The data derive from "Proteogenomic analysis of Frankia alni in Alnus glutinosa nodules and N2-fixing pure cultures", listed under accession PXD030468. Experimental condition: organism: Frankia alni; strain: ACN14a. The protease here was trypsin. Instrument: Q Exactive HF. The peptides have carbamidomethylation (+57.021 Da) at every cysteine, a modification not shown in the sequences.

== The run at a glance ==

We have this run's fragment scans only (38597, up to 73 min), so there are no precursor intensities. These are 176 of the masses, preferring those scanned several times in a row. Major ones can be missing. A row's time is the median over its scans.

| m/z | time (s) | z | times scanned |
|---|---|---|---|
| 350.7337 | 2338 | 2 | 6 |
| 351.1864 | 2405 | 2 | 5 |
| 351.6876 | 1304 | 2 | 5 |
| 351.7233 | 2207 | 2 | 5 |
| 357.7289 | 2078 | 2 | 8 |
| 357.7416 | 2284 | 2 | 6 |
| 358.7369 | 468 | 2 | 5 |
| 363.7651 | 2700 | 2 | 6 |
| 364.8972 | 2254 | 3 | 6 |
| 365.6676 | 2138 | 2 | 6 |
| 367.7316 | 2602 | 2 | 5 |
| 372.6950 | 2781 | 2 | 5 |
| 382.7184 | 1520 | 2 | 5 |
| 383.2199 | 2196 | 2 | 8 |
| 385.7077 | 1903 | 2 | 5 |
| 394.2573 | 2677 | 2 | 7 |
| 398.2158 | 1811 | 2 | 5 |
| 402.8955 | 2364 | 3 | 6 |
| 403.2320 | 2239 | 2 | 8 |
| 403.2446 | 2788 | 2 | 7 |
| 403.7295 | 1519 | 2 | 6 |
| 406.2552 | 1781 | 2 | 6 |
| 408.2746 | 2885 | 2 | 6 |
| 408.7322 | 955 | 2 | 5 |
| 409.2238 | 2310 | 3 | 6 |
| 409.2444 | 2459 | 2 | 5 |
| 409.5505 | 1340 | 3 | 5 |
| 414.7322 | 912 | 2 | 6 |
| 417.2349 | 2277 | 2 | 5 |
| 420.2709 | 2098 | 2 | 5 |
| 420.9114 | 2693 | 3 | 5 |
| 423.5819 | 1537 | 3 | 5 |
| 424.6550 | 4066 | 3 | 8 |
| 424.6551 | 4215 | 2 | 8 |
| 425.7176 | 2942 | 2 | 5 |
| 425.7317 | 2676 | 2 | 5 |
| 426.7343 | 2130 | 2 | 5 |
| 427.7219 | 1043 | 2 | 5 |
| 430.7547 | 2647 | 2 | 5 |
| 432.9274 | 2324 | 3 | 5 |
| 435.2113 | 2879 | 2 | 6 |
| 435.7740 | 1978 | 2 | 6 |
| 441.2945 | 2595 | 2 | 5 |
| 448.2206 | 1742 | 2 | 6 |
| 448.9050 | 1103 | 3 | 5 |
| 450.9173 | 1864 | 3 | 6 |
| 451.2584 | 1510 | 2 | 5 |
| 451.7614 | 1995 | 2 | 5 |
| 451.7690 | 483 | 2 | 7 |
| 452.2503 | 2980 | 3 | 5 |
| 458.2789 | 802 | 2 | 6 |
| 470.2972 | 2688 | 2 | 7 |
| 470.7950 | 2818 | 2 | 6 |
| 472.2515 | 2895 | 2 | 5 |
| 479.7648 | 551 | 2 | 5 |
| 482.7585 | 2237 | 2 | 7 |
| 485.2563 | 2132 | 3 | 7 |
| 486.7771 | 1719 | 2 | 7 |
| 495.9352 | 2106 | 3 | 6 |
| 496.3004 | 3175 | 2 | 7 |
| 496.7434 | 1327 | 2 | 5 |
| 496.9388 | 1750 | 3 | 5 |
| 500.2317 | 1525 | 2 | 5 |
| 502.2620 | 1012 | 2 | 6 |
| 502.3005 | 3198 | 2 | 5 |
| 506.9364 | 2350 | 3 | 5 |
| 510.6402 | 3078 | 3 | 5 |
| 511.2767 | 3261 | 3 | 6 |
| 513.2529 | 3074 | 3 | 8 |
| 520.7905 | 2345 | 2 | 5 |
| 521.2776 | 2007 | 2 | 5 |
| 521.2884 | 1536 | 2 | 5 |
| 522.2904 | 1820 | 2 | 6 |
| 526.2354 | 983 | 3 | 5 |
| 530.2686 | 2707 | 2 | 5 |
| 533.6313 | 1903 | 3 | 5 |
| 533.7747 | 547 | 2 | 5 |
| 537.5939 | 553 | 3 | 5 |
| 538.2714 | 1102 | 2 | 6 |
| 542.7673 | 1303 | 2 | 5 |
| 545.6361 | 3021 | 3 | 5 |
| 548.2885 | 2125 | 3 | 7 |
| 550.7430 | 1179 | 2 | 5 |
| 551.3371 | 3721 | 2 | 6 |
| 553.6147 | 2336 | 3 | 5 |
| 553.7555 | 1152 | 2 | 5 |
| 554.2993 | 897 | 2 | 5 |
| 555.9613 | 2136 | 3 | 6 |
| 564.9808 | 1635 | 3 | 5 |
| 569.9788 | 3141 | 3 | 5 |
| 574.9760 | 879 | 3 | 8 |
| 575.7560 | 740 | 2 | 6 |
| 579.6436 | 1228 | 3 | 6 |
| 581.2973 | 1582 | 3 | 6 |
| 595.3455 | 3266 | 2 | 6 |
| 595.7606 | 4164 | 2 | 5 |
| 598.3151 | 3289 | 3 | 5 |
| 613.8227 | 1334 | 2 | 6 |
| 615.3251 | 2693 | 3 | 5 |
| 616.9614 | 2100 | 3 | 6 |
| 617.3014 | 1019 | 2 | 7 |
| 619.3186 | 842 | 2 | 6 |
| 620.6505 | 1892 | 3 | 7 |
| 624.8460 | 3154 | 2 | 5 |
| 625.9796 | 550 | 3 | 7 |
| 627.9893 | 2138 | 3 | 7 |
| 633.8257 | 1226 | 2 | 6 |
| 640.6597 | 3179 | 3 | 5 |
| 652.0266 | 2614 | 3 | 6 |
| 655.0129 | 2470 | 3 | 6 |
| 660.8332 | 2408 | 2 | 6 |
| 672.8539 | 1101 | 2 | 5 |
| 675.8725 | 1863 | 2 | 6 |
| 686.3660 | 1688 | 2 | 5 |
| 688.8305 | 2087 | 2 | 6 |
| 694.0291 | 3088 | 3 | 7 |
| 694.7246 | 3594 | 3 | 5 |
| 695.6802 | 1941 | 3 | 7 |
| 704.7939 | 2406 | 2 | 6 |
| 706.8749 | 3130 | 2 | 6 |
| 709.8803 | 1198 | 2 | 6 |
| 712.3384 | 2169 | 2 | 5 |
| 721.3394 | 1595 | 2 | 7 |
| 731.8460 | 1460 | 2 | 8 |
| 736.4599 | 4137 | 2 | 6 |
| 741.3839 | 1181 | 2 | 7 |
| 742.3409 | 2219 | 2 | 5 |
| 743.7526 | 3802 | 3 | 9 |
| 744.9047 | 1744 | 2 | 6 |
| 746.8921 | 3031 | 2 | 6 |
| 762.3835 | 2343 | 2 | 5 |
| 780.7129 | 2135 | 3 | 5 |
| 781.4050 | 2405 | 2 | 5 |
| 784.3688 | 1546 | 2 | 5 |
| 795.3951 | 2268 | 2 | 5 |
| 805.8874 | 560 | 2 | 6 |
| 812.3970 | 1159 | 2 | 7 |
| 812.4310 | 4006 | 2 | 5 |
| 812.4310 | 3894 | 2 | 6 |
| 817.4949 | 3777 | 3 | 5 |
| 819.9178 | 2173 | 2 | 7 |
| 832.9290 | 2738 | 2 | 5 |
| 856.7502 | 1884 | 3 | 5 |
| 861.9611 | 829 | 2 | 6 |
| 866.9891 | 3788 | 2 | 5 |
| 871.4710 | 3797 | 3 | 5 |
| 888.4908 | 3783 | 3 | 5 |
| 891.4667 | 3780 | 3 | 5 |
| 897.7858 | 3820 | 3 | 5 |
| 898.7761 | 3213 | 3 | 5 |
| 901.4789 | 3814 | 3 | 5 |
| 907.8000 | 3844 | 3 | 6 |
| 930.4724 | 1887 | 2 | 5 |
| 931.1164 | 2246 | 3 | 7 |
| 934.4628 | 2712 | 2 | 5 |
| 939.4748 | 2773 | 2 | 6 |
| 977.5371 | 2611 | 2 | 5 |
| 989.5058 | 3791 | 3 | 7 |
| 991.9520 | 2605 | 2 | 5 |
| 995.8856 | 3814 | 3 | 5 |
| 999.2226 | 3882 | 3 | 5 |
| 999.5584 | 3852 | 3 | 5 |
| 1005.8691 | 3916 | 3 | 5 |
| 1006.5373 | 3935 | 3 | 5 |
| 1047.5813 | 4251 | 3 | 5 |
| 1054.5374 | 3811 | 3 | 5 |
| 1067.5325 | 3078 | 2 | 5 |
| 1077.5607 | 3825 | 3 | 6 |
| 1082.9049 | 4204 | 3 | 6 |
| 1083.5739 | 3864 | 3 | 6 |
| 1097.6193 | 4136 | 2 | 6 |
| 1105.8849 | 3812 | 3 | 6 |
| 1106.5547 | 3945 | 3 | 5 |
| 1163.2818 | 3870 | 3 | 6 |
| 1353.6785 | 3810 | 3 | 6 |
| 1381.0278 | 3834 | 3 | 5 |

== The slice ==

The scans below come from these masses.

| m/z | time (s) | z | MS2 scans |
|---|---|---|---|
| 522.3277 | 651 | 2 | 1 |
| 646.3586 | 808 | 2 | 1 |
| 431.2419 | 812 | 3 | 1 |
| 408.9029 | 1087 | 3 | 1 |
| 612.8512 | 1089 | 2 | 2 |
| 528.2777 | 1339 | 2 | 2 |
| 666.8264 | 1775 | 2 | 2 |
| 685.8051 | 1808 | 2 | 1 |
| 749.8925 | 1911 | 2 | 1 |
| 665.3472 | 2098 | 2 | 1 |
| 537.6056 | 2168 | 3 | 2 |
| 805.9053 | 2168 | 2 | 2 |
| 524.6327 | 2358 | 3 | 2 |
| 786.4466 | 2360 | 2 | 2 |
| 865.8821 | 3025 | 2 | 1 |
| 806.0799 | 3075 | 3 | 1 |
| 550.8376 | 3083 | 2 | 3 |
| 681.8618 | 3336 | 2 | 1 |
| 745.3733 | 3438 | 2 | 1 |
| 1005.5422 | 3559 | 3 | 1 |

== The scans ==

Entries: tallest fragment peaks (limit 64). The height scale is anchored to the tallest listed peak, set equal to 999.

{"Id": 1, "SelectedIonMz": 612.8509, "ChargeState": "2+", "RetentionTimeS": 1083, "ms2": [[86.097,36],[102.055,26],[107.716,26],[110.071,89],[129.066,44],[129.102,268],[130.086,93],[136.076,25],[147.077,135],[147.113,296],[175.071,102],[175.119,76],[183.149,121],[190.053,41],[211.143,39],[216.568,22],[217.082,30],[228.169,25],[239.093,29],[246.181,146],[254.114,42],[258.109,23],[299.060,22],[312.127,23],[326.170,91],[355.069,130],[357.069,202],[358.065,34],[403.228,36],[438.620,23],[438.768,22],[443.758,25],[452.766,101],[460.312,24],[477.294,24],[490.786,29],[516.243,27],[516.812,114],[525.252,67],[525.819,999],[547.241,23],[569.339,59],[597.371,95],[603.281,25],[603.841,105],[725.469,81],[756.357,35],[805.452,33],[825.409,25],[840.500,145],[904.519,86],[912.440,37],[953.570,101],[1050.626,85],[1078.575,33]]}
Assignment: SSPLDKHTLVK
Assignment confidence: 0.99
Peak identities: 86.097 imm(L/I) | 110.071 imm(H) | 129.102 y(1)-H2O | 130.086 y(1)-NH3 | 147.077 a(2) | 147.113 y(1) | 175.071 b(2) | 183.149 int(PL-CO) | 211.143 int(PL) | 228.169 y(2)-H2O | 246.181 y(2) | 254.114 b(3)-H2O | 326.170 int(PLD) | 460.312 y(4) | 477.294 y(8)++ | 516.812 y(9)-H2O++ | 525.819 y(9)++ | 569.339 y(10)++ | 597.371 y(5) | 603.841 prec-H2O++ | 725.469 y(6) | 840.500 y(7) | 953.570 y(8) | 1050.626 y(9) | 1078.575 b(10)

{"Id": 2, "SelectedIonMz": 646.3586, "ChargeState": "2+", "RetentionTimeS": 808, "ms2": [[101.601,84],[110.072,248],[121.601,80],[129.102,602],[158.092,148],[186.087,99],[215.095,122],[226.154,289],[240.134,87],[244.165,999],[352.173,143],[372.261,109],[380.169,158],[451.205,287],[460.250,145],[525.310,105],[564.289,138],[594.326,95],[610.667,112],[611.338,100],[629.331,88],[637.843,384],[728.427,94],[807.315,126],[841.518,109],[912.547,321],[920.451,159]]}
Assignment: no reliable match

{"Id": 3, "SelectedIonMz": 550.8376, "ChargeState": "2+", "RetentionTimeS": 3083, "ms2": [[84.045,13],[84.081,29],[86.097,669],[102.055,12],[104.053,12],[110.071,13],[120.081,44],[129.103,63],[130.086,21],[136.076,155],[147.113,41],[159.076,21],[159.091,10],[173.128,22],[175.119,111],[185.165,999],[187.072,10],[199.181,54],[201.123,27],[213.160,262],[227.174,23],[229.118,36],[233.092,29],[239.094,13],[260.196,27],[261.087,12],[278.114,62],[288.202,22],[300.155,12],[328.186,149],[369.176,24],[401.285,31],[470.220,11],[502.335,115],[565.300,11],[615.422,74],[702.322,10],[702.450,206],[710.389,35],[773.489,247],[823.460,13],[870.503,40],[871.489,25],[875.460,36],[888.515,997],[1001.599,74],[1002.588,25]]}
Assignment: VIDASLTLIR
Assignment confidence: 0.99
Peak identities: 86.097 imm(L/I) | 159.076 int(AS) | 173.128 int(SL-CO) | 175.119 y(1) | 185.165 a(2) | 187.072 int(DA) | 199.181 int(LI-CO) | 201.123 int(SL) | 213.160 b(2) | 227.174 int(LI) | 229.118 int(ID) | 288.202 y(2) | 300.155 int(IDA) | 328.186 b(3) | 401.285 y(3) | 502.335 y(4) | 615.422 y(5) | 702.450 y(6) | 773.489 y(7) | 870.503 y(8)-H2O | 871.489 y(8)-NH3 | 888.515 y(8) | 1001.599 y(9)

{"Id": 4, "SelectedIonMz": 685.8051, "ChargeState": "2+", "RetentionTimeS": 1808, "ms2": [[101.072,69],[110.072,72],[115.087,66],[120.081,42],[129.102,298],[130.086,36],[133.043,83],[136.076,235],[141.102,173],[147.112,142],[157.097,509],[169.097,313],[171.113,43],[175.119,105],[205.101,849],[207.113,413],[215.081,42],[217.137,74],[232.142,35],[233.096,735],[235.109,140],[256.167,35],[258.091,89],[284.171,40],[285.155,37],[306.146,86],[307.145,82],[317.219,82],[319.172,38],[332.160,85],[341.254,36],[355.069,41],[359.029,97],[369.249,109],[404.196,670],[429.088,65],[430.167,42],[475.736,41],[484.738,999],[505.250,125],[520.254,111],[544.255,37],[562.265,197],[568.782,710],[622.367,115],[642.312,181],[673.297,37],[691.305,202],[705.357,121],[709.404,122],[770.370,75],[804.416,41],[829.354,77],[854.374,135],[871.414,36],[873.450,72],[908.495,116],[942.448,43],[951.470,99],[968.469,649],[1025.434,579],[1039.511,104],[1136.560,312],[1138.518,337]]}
Assignment: TMIGNYEGTPCK
Assignment confidence: 0.99
Peak identities: 129.102 y(1)-H2O | 130.086 y(1)-NH3 | 133.043 imm(C(cam)) | 136.076 imm(Y) | 147.112 y(1) | 205.101 a(2) | 215.081 b(2)-H2O | 233.096 b(2) | 285.155 int(IGN) | 307.145 y(2) | 404.196 y(3) | 544.255 y(5)-H2O | 562.265 y(5) | 673.297 y(6)-H2O | 691.305 y(6) | 854.374 y(7) | 1025.434 y(9) | 1138.518 y(10)

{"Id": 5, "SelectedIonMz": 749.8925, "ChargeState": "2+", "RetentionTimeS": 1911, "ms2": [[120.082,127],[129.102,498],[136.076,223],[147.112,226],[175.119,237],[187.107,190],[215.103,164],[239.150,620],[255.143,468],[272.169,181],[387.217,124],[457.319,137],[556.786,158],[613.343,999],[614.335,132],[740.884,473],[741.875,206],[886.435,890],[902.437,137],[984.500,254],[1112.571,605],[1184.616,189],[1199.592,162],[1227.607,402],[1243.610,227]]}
Assignment: VRMPISSDLNNPR
Assignment confidence: 0.99
Peak identities: 175.119 y(1) | 239.150 b(2)-NH3 | 255.143 y(2)-NH3 | 272.169 y(2) | 387.217 b(3) | 556.786 y(10)++ | 613.343 y(5) | 740.884 prec-H2O++ | 886.435 b(8) | 902.437 y(8) | 1112.571 y(10) | 1227.607 b(11) | 1243.610 y(11)

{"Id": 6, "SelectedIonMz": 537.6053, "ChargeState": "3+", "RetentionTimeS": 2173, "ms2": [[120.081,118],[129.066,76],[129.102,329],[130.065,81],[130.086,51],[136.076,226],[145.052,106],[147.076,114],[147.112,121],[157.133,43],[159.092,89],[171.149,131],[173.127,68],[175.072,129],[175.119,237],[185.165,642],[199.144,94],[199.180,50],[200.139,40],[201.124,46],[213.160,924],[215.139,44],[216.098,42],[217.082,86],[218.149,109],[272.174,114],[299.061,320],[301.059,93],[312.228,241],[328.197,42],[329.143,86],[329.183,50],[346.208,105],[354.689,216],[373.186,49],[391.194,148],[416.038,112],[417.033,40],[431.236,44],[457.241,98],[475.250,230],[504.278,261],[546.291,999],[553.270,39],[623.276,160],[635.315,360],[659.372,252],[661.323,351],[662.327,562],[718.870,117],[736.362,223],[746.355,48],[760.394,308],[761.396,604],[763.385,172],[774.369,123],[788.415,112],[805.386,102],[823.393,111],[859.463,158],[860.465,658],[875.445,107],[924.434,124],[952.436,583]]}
Assignment: SSYRELSEIAEQAK
Assignment confidence: 0.99
Peak identities: 129.102 y(1)-H2O | 130.086 y(1)-NH3 | 136.076 imm(Y) | 147.076 a(2) | 147.112 y(1) | 175.072 b(2) | 200.139 y(2)-H2O | 201.124 y(2)-NH3 | 218.149 y(2) | 328.197 y(3)-H2O | 329.143 int(AEQ) | 329.183 y(3)-NH3 | 346.208 y(3) | 457.241 y(4)-H2O | 475.250 y(4) | 546.291 y(5) | 623.276 b(5) | 659.372 y(6) | 718.870 y(12)++ | 736.362 b(6) | 788.415 y(7) | 805.386 b(7)-H2O | 823.393 b(7) | 875.445 y(8) | 952.436 b(8)
Likely interfering peptide: VLVVDGGGSLR, 2+, precursor 536.31. Ions: 175.119 y(1) | 213.160 b(2) | 312.228 b(3) | 661.323 y(7) | 760.394 y(8) | 859.463 y(9)

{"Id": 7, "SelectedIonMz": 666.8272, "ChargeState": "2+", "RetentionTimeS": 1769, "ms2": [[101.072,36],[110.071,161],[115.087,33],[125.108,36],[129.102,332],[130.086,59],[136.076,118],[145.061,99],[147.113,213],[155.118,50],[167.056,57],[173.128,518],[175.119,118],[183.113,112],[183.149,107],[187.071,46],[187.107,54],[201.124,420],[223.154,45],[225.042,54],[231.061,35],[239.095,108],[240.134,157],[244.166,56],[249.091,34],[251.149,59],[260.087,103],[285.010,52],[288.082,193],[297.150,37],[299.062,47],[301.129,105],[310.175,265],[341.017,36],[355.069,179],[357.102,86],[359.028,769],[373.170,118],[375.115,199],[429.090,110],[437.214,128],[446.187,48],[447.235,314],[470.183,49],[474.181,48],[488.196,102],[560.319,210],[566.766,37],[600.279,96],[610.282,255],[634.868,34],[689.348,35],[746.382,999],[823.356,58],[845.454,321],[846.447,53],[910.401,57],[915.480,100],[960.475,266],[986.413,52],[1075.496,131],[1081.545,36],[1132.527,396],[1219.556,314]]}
Assignment: LSGDDVGELHYK
Assignment confidence: 0.99
Peak identities: 110.071 imm(H) | 129.102 y(1)-H2O | 130.086 y(1)-NH3 | 136.076 imm(Y) | 145.061 int(SG) | 147.113 y(1) | 173.128 a(2) | 183.113 b(2)-H2O | 187.071 int(GE) | 201.124 b(2) | 223.154 int(LH-CO) | 231.061 int(DD) | 240.134 b(3)-H2O | 251.149 int(LH) | 260.087 int(SGD) | 288.082 int(GDD) | 301.129 int(HY) | 310.175 y(2) | 373.170 b(4) | 375.115 int(SGDD) | 437.214 int(GELH) | 447.235 y(3) | 470.183 b(5)-H2O | 488.196 b(5) | 560.319 y(4) | 566.766 y(10)++ | 610.282 y(11)++ | 746.382 y(6) | 845.454 y(7) | 960.475 y(8) | 1075.496 y(9) | 1132.527 y(10) | 1219.556 y(11)

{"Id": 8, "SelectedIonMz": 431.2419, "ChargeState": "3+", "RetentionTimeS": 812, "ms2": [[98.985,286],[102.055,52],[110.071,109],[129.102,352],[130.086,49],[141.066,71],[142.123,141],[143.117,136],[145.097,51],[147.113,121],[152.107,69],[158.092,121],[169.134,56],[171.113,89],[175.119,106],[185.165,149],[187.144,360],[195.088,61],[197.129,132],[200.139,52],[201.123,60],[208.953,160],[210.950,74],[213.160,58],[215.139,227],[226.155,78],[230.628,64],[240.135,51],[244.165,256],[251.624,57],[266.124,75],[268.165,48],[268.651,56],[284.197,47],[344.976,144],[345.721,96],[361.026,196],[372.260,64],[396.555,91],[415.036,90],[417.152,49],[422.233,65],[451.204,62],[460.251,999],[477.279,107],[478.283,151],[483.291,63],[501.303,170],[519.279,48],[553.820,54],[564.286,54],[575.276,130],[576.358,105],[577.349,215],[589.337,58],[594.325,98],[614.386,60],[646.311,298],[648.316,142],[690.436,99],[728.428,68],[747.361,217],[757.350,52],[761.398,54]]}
Assignment: none found

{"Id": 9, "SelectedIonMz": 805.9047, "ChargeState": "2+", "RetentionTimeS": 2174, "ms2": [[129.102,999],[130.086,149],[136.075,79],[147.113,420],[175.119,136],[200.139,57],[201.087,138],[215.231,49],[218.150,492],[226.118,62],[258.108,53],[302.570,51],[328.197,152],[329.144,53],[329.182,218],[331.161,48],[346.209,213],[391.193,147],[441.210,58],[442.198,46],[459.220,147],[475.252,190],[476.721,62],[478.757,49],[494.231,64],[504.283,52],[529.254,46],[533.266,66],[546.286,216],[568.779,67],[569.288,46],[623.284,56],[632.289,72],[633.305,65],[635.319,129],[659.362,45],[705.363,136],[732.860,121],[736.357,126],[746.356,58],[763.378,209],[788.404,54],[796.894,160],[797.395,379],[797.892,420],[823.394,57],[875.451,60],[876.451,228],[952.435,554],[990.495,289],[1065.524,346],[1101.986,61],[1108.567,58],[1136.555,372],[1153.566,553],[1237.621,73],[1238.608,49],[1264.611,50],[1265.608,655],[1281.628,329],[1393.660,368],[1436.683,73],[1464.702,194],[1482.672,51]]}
The same neutral mass as scan 6, at another charge and at about the same time. Shared peaks include that scan's y(1), y(2), y(3), y(4), y(5), y(6), y(7) and y(8).
Assignment: SSYRELSEIAEQAK
Assignment confidence: 0.99
Peak identities: 129.102 y(1)-H2O | 130.086 y(1)-NH3 | 136.075 imm(Y) | 147.113 y(1) | 200.139 y(2)-H2O | 201.087 int(AE) | 218.150 y(2) | 258.108 int(EQ) | 328.197 y(3)-H2O | 329.144 int(AEQ) | 329.182 y(3)-NH3 | 346.209 y(3) | 475.252 y(4) | 476.721 b(8)++ | 494.231 b(4) | 529.254 y(5)-NH3 | 533.266 b(9)++ | 546.286 y(5) | 568.779 b(10)++ | 623.284 b(5) | 633.305 b(11)++ | 659.362 y(6) | 732.860 b(13)++ | 736.357 b(6) | 788.404 y(7) | 796.894 prec-H2O++ | 797.395 prec-NH3++ | 797.892 prec-NH3++ 13C | 823.394 b(7) | 875.451 y(8) | 952.435 b(8) | 1065.524 b(9) | 1108.567 a(10) | 1136.555 b(10) | 1265.608 b(11) | 1393.660 b(12) | 1464.702 b(13)

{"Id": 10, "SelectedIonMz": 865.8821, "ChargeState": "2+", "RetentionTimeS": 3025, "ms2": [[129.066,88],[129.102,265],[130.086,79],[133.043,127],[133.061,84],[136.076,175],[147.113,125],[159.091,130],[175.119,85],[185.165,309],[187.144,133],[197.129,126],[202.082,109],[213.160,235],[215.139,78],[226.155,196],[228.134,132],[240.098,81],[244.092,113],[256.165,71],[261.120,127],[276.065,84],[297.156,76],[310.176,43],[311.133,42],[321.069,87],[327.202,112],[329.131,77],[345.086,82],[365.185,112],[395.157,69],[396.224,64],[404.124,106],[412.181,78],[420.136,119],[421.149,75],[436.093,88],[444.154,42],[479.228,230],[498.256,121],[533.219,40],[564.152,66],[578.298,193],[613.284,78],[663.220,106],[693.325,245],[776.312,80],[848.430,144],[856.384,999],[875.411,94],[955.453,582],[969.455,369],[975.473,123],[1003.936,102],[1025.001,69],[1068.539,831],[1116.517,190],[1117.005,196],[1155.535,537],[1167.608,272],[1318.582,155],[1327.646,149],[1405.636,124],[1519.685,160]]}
Assignment: GADCCVLVYDVNSMK
Assignment confidence: 0.99
Peak identities: 129.066 b(2) | 129.102 y(1)-H2O | 130.086 y(1)-NH3 | 133.043 imm(C(cam)) | 136.076 imm(Y) | 147.113 y(1) | 202.082 int(NS) | 244.092 b(3) | 276.065 int(DC) | 321.069 int(CC) | 365.185 y(3) | 404.124 b(4) | 420.136 int(CCV) | 436.093 int(DCC) | 479.228 y(4) | 533.219 int(CCVL) | 564.152 b(5) | 578.298 y(5) | 663.220 b(6) | 693.325 y(6) | 776.312 b(7) | 856.384 y(7) | 955.453 y(8) | 1068.539 y(9) | 1167.608 y(10) | 1327.646 y(11)
Likely interfering peptide: VLNSYWINEDSTYK, 2+, precursor 866.41. Ions: 213.160 b(2) | 310.176 y(2) | 327.202 b(3) | 498.256 y(4) | 613.284 y(5) | 969.455 y(8) | 1155.535 y(9)

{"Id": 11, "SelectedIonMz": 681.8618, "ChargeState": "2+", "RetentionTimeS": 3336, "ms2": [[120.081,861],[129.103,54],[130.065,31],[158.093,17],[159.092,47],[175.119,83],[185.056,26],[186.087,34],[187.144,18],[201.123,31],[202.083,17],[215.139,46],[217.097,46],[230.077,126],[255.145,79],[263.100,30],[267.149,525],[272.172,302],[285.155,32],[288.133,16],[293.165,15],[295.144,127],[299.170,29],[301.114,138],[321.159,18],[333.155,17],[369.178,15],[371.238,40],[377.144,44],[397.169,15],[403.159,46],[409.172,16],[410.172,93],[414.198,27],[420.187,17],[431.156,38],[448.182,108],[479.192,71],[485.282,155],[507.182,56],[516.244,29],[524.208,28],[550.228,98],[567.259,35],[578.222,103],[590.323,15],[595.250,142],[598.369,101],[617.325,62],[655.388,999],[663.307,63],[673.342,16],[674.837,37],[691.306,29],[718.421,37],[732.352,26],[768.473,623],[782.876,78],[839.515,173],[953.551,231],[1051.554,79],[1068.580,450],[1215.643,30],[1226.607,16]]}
Assignment: not identified

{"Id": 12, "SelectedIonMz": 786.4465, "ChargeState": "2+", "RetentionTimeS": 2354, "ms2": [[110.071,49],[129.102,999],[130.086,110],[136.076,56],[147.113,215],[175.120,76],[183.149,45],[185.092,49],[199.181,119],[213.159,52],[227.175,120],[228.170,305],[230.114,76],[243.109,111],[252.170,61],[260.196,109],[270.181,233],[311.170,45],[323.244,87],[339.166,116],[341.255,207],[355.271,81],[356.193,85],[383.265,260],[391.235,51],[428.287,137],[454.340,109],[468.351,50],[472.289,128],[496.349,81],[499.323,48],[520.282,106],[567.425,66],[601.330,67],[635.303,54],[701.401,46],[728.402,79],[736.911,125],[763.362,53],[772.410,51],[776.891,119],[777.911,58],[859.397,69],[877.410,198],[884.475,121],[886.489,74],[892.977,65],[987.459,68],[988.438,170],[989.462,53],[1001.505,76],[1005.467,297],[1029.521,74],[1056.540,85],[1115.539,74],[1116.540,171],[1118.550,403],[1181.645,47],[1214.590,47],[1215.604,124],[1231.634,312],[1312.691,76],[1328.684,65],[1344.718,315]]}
Assignment: VKLLIQNQDEMLK
Assignment confidence: 0.50
Other possibilities: VKLLIQNQDEMIK (0.50)
Peak identities (best match): 129.102 y(1)-H2O | 130.086 y(1)-NH3 | 147.113 y(1) | 199.181 int(LL-CO) | 227.175 int(LL) | 228.170 b(2) | 243.109 int(QN) | 260.196 y(2) | 323.244 b(3)-H2O | 341.255 b(3) | 355.271 int(KLL) | 356.193 int(IQN) | 391.235 y(3) | 454.340 b(4) | 468.351 int(KLLI) | 520.282 y(4) | 567.425 b(5) | 635.303 y(5) | 728.402 y(12)-NH3++ | 736.911 y(12)++ | 763.362 y(6) | 859.397 y(7)-H2O | 877.410 y(7) | 987.459 y(8)-H2O | 988.438 y(8)-NH3 | 1005.467 y(8) | 1118.550 y(9) | 1181.645 b(10) | 1231.634 y(10) | 1312.691 b(11) | 1344.718 y(11)

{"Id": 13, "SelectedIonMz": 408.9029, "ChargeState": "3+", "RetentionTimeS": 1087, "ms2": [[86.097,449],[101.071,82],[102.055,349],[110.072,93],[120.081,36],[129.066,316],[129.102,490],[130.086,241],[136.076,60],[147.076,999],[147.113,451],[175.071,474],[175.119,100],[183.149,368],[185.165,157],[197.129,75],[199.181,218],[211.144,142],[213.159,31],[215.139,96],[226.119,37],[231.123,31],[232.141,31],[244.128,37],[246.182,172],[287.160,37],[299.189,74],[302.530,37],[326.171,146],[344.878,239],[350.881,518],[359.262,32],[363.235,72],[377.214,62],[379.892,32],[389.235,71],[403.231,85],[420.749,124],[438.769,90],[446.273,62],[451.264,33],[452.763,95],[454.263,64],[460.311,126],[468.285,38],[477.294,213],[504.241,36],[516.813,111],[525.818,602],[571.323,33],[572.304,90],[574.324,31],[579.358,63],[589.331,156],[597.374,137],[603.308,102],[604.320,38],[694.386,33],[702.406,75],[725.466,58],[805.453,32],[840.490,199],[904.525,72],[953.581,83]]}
The same neutral mass as scan 1, in a different charge state and at about the same time. Shared peaks include scan 1's y(2), y(4), y(5), y(6), y(7), y(8), y(8)++ and y(9)++.
Assignment: SSPLDKHTLVK
Assignment confidence: 0.99
Peak identities: 86.097 imm(L/I) | 110.072 imm(H) | 129.102 y(1)-H2O | 130.086 y(1)-NH3 | 147.076 a(2) | 147.113 y(1) | 175.071 b(2) | 183.149 int(PL-CO) | 185.165 int(LV-CO) | 197.129 int(TL-H2O) | 211.144 int(PL) | 213.159 int(LV) | 215.139 int(TL) | 244.128 a(3) | 246.182 y(2) | 299.189 y(5)++ | 326.171 int(PLD) | 350.881 y(9)+++ | 359.262 y(3) | 363.235 y(6)++ | 379.892 y(10)+++ | 403.231 prec-NH3+++ | 420.749 y(7)++ | 451.264 int(HTLV) | 454.263 int(PLDK) | 460.311 y(4) | 468.285 y(8)-H2O++ | 477.294 y(8)++ | 516.813 y(9)-H2O++ | 525.818 y(9)++ | 579.358 y(5)-H2O | 597.374 y(5) | 725.466 y(6) | 840.490 y(7) | 953.581 y(8)

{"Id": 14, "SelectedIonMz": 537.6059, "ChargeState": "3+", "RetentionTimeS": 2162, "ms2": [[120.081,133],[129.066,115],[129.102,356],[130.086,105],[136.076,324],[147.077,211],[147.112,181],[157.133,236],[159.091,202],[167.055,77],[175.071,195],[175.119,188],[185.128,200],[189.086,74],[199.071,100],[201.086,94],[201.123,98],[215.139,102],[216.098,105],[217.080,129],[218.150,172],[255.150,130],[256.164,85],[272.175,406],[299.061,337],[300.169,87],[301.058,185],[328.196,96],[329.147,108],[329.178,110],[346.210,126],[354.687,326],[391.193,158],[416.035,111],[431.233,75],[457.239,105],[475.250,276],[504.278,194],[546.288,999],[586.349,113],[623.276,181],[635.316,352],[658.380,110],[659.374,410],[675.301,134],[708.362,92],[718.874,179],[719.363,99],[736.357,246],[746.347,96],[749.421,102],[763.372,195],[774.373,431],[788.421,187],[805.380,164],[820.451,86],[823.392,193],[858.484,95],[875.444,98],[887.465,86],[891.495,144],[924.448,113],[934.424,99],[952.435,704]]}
Same neutral mass as scan 9, in a different charge state and at about the same time. The peaks in common include scan 9's y(1), y(2), y(3), y(4), y(5), y(6), y(7) and y(8).
Assignment: SSYRELSEIAEQAK
Assignment confidence: 0.99
Peak identities: 129.102 y(1)-H2O | 130.086 y(1)-NH3 | 136.076 imm(Y) | 147.077 a(2) | 147.112 y(1) | 157.133 int(IA-CO) | 175.071 b(2) | 185.128 int(IA) | 189.086 int(SE-CO) | 199.071 int(SE-H2O) | 201.086 int(AE) | 201.123 y(2)-NH3 | 217.080 int(SE) | 218.150 y(2) | 328.196 y(3)-H2O | 329.147 int(AEQ) | 329.178 y(3)-NH3 | 346.210 y(3) | 457.239 y(4)-H2O | 475.250 y(4) | 546.288 y(5) | 623.276 b(5) | 659.374 y(6) | 708.362 a(6) | 718.874 y(12)++ | 736.357 b(6) | 788.421 y(7) | 805.380 b(7)-H2O | 823.392 b(7) | 875.444 y(8) | 934.424 b(8)-H2O | 952.435 b(8)

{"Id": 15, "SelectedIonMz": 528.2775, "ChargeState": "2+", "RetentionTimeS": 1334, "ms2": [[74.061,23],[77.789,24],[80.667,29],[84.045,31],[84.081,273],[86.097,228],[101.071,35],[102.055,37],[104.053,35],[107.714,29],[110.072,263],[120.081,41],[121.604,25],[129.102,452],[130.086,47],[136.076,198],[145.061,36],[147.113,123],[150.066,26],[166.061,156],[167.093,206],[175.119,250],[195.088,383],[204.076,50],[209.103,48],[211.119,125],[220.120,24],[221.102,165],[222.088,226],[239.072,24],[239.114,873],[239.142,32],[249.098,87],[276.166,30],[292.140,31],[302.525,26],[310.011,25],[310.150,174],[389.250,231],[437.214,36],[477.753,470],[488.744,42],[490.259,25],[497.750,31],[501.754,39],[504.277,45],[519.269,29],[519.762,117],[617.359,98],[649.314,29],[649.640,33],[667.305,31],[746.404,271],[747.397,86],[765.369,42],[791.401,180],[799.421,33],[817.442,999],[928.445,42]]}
Assignment: THAELDLTR
Assignment confidence: 0.99
Peak identities: 74.061 a(1) | 84.045 imm(E-H2O) | 86.097 imm(L/I) | 102.055 imm(E) | 110.072 imm(H) | 175.119 y(1) | 209.103 int(HA) | 211.119 a(2) | 221.102 b(2)-H2O | 239.114 b(2) | 276.166 y(2) | 292.140 b(3)-H2O | 310.150 b(3) | 389.250 y(3) | 477.753 y(8)++ | 504.277 y(4) | 519.269 prec-H2O++ | 519.762 prec-NH3++ | 617.359 y(5) | 667.305 b(6) | 746.404 y(6) | 817.442 y(7)

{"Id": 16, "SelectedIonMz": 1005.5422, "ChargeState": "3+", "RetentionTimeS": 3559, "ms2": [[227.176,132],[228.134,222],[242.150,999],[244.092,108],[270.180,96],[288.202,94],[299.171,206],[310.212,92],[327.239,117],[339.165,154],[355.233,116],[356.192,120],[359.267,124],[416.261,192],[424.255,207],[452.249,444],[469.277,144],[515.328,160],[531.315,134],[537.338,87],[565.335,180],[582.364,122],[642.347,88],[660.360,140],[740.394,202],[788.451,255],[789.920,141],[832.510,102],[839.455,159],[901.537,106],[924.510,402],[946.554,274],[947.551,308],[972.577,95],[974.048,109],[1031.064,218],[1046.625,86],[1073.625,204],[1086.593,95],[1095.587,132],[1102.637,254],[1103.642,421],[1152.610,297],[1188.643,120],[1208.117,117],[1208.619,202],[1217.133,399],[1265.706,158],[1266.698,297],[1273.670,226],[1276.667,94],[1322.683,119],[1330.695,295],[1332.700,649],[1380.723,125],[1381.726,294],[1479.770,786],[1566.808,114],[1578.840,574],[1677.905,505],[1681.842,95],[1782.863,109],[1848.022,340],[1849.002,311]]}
Assignment: GIALNLENENVGIVVFGSDTAIKEGDLVK
Assignment confidence: 0.99
Peak identities: 228.134 int(LN) | 242.150 b(3) | 244.092 int(EN) | 270.180 int(VGI) | 299.171 int(ALN) | 327.239 a(4) | 355.233 b(4) | 359.267 y(3) | 452.249 b(5)-NH3 | 469.277 b(5) | 531.315 y(5) | 565.335 b(6)-NH3 | 582.364 b(6) | 642.347 y(6)-H2O | 660.360 y(6) | 740.394 y(14)++ | 788.451 y(7) | 789.920 y(15)++ | 839.455 y(16)++ | 901.537 y(8) | 924.510 y(18)++ | 972.577 y(9) | 974.048 y(19)++ | 1031.064 y(20)++ | 1073.625 y(10) | 1086.593 y(21)-H2O++ | 1095.587 y(21)++ | 1152.610 y(22)++ | 1188.643 y(11) | 1208.117 y(23)-H2O++ | 1208.619 y(23)-NH3++ | 1217.133 y(23)++ | 1273.670 y(24)++ | 1330.695 y(25)++ | 1332.700 y(13) | 1479.770 y(14) | 1578.840 y(15) | 1677.905 y(16) | 1848.022 y(18)

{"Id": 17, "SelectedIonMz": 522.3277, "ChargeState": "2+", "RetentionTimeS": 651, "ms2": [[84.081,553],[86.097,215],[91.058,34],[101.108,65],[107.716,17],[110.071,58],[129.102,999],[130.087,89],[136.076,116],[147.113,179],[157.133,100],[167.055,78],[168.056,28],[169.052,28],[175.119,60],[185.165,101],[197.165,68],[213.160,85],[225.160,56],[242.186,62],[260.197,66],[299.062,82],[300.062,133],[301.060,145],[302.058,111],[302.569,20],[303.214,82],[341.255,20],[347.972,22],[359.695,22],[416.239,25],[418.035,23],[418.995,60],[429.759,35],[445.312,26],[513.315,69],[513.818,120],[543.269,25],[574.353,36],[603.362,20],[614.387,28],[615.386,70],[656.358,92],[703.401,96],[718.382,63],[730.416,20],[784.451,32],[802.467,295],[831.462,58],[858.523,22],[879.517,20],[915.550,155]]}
Assignment: KLVEEGKIK
Assignment confidence: 0.50
Other possibilities: KLVEEGKLK (0.50)
Peak identities (best match): 84.081 imm(K-NH3) | 86.097 imm(L/I) | 101.108 a(1) | 129.102 y(1)-H2O | 130.087 y(1)-NH3 | 147.113 y(1) | 225.160 b(2)-NH3 | 242.186 b(2) | 260.197 y(2) | 341.255 b(3) | 445.312 y(4) | 513.315 prec-H2O++ | 513.818 prec-NH3++ | 574.353 y(5) | 656.358 b(6) | 703.401 y(6) | 784.451 b(7) | 802.467 y(7) | 879.517 b(8)-H2O | 915.550 y(8)

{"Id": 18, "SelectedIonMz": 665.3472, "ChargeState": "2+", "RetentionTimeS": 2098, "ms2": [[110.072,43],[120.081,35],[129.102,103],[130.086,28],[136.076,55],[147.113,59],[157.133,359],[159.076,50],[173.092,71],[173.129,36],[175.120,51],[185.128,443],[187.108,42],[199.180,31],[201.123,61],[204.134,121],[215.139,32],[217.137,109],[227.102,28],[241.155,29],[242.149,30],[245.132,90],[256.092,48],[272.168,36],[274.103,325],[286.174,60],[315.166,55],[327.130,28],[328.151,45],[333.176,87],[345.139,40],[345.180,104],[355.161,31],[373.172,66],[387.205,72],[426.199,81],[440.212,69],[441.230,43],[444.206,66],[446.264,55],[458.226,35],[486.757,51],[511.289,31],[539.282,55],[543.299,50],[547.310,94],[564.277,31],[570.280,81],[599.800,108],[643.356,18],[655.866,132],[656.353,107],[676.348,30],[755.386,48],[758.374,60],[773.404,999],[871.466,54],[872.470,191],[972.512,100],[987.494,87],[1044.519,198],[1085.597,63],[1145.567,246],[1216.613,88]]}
Assignment: not identified

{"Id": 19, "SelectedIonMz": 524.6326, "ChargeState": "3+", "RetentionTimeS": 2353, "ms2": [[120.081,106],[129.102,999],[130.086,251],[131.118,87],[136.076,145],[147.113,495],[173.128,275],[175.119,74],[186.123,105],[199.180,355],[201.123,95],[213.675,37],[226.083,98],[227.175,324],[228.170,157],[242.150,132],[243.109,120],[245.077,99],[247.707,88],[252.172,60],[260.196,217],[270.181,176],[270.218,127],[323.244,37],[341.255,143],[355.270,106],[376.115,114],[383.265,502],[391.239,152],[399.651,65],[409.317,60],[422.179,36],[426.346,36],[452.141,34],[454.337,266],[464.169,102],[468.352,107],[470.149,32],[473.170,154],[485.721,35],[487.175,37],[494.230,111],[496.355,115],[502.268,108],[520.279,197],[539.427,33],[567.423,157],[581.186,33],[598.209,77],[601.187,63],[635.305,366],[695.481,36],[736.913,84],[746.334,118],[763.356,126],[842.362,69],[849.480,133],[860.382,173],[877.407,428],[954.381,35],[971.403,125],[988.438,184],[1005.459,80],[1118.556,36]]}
Assignment: VKLLIQNQDEMLK
Assignment confidence: 0.50
Other possibilities: VKLLIQNQDEMIK (0.50)
Peak identities (best match): 129.102 y(1)-H2O | 130.086 y(1)-NH3 | 147.113 y(1) | 199.180 int(LL-CO) | 227.175 int(LL) | 228.170 b(2) | 242.150 int(IQ) | 243.109 int(QN) | 245.077 int(DE) | 260.196 y(2) | 323.244 b(3)-H2O | 341.255 b(3) | 355.270 int(KLL) | 376.115 int(DEM) | 391.239 y(3) | 426.346 a(4) | 454.337 b(4) | 468.352 int(KLLI) | 487.175 int(NQDE) | 494.230 y(8)-H2O++ | 502.268 y(4)-H2O | 520.279 y(4) | 539.427 a(5) | 567.423 b(5) | 635.305 y(5) | 695.481 b(6) | 736.913 y(12)++ | 746.334 y(6)-NH3 | 763.356 y(6) | 860.382 y(7)-NH3 | 877.407 y(7) | 988.438 y(8)-NH3 | 1005.459 y(8) | 1118.556 y(9)

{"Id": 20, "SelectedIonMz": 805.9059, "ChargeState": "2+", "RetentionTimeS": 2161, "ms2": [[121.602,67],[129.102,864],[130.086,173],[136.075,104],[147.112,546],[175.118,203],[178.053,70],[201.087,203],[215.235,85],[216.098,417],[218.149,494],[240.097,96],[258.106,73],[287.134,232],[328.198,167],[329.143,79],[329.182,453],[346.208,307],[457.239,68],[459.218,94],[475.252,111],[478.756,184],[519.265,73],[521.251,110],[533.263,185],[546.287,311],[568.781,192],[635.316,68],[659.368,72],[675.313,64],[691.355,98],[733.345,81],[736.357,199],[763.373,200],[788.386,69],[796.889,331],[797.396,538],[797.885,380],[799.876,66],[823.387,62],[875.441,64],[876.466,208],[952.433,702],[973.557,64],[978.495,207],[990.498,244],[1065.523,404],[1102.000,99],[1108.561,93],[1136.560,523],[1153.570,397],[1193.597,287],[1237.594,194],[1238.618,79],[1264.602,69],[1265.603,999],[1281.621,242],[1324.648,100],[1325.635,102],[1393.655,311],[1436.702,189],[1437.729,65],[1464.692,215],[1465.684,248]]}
Same neutral mass as scan 14, in a different charge state and at about the same time. Shared peaks include that scan's b(8), y(1), y(2), y(3), y(4), y(5), y(6) and y(8).
Assignment: SSYRELSEIAEQAK
Assignment confidence: 0.99
Peak identities: 129.102 y(1)-H2O | 130.086 y(1)-NH3 | 136.075 imm(Y) | 147.112 y(1) | 201.087 int(AE) | 218.149 y(2) | 240.097 int(EQ-H2O) | 258.106 int(EQ) | 328.198 y(3)-H2O | 329.143 int(AEQ) | 329.182 y(3)-NH3 | 346.208 y(3) | 457.239 y(4)-H2O | 475.252 y(4) | 533.263 b(9)++ | 546.287 y(5) | 568.781 b(10)++ | 659.368 y(6) | 736.357 b(6) | 796.889 prec-H2O++ | 797.396 prec-NH3++ | 823.387 b(7) | 875.441 y(8) | 952.433 b(8) | 1065.523 b(9) | 1108.561 a(10) | 1136.560 b(10) | 1265.603 b(11) | 1393.655 b(12) | 1436.702 a(13) | 1464.692 b(13) | 1465.684 b(13) 13C

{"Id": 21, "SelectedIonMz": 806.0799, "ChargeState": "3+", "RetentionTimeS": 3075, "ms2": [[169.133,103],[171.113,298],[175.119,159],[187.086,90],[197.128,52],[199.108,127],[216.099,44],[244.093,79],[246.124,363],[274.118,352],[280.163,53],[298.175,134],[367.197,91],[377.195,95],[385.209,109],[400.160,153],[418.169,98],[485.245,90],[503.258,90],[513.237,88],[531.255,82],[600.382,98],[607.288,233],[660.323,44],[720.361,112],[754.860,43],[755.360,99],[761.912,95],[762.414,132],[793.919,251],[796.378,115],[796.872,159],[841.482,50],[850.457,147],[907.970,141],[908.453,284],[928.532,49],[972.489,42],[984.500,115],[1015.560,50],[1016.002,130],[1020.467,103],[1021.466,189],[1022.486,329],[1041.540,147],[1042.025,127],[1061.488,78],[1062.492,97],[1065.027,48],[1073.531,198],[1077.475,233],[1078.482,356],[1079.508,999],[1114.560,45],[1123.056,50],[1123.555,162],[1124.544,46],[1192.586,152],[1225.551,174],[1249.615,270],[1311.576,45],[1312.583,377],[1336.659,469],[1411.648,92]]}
Assignment: GIVDSEDLPLNISREM(+15.99)LQQNK as its M+1 isotope
Assignment confidence: 0.90
Peak identities: 171.113 b(2) | 367.197 b(4)-H2O | 385.209 b(4) | 793.919 y(13)++ | 850.457 y(14)++ | 907.970 y(15)++ | 908.453 b(9)-H2O | 972.489 y(16)++ | 1016.002 y(17)++ | 1065.027 y(18)-NH3++ | 1073.531 y(18)++ | 1114.560 y(19)-NH3++ | 1123.056 y(19)++ | 1123.555 y(19)++ 13C | 1249.615 b(12)-NH3 | 1336.659 b(13)-NH3

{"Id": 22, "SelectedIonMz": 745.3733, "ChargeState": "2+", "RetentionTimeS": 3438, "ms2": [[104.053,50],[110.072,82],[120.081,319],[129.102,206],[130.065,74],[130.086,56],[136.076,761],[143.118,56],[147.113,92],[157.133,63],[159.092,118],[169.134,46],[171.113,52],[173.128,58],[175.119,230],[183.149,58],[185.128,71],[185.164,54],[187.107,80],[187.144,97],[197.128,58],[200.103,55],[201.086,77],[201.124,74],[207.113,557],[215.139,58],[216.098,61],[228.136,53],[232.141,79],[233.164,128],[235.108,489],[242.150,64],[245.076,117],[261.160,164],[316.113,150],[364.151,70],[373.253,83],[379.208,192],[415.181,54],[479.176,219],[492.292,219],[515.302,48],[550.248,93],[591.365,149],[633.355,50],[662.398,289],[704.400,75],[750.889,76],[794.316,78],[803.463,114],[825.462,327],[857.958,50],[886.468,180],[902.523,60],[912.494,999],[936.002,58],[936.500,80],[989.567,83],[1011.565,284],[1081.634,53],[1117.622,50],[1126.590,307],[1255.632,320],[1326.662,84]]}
Assignment: not identified

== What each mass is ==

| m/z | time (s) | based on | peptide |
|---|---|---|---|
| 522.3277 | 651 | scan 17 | KLVEEGKIK (I or L uncertain) |
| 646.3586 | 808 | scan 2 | not assigned |
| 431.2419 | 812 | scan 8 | not assigned |
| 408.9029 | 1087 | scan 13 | SSPLDKHTLVK |
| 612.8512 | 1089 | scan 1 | SSPLDKHTLVK |
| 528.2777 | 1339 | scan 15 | THAELDLTR |
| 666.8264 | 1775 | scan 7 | LSGDDVGELHYK |
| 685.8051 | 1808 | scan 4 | TMIGNYEGTPCK |
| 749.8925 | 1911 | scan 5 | VRMPISSDLNNPR |
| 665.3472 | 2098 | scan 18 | not assigned |
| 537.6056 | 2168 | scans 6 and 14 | SSYRELSEIAEQAK |
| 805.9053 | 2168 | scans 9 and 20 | SSYRELSEIAEQAK |
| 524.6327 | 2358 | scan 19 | VKLLIQNQDEMLK (I or L uncertain) |
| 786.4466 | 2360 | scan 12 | VKLLIQNQDEMLK (I or L uncertain) |
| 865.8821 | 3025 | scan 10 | GADCCVLVYDVNSMK |
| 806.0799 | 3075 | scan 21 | GIVDSEDLPLNISREM(+15.99)LQQNK as its M+1 isotope |
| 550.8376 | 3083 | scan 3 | VIDASLTLIR |
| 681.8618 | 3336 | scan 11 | not assigned |
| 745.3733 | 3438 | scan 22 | not assigned |
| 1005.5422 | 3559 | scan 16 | GIALNLENENVGIVVFGSDTAIKEGDLVK |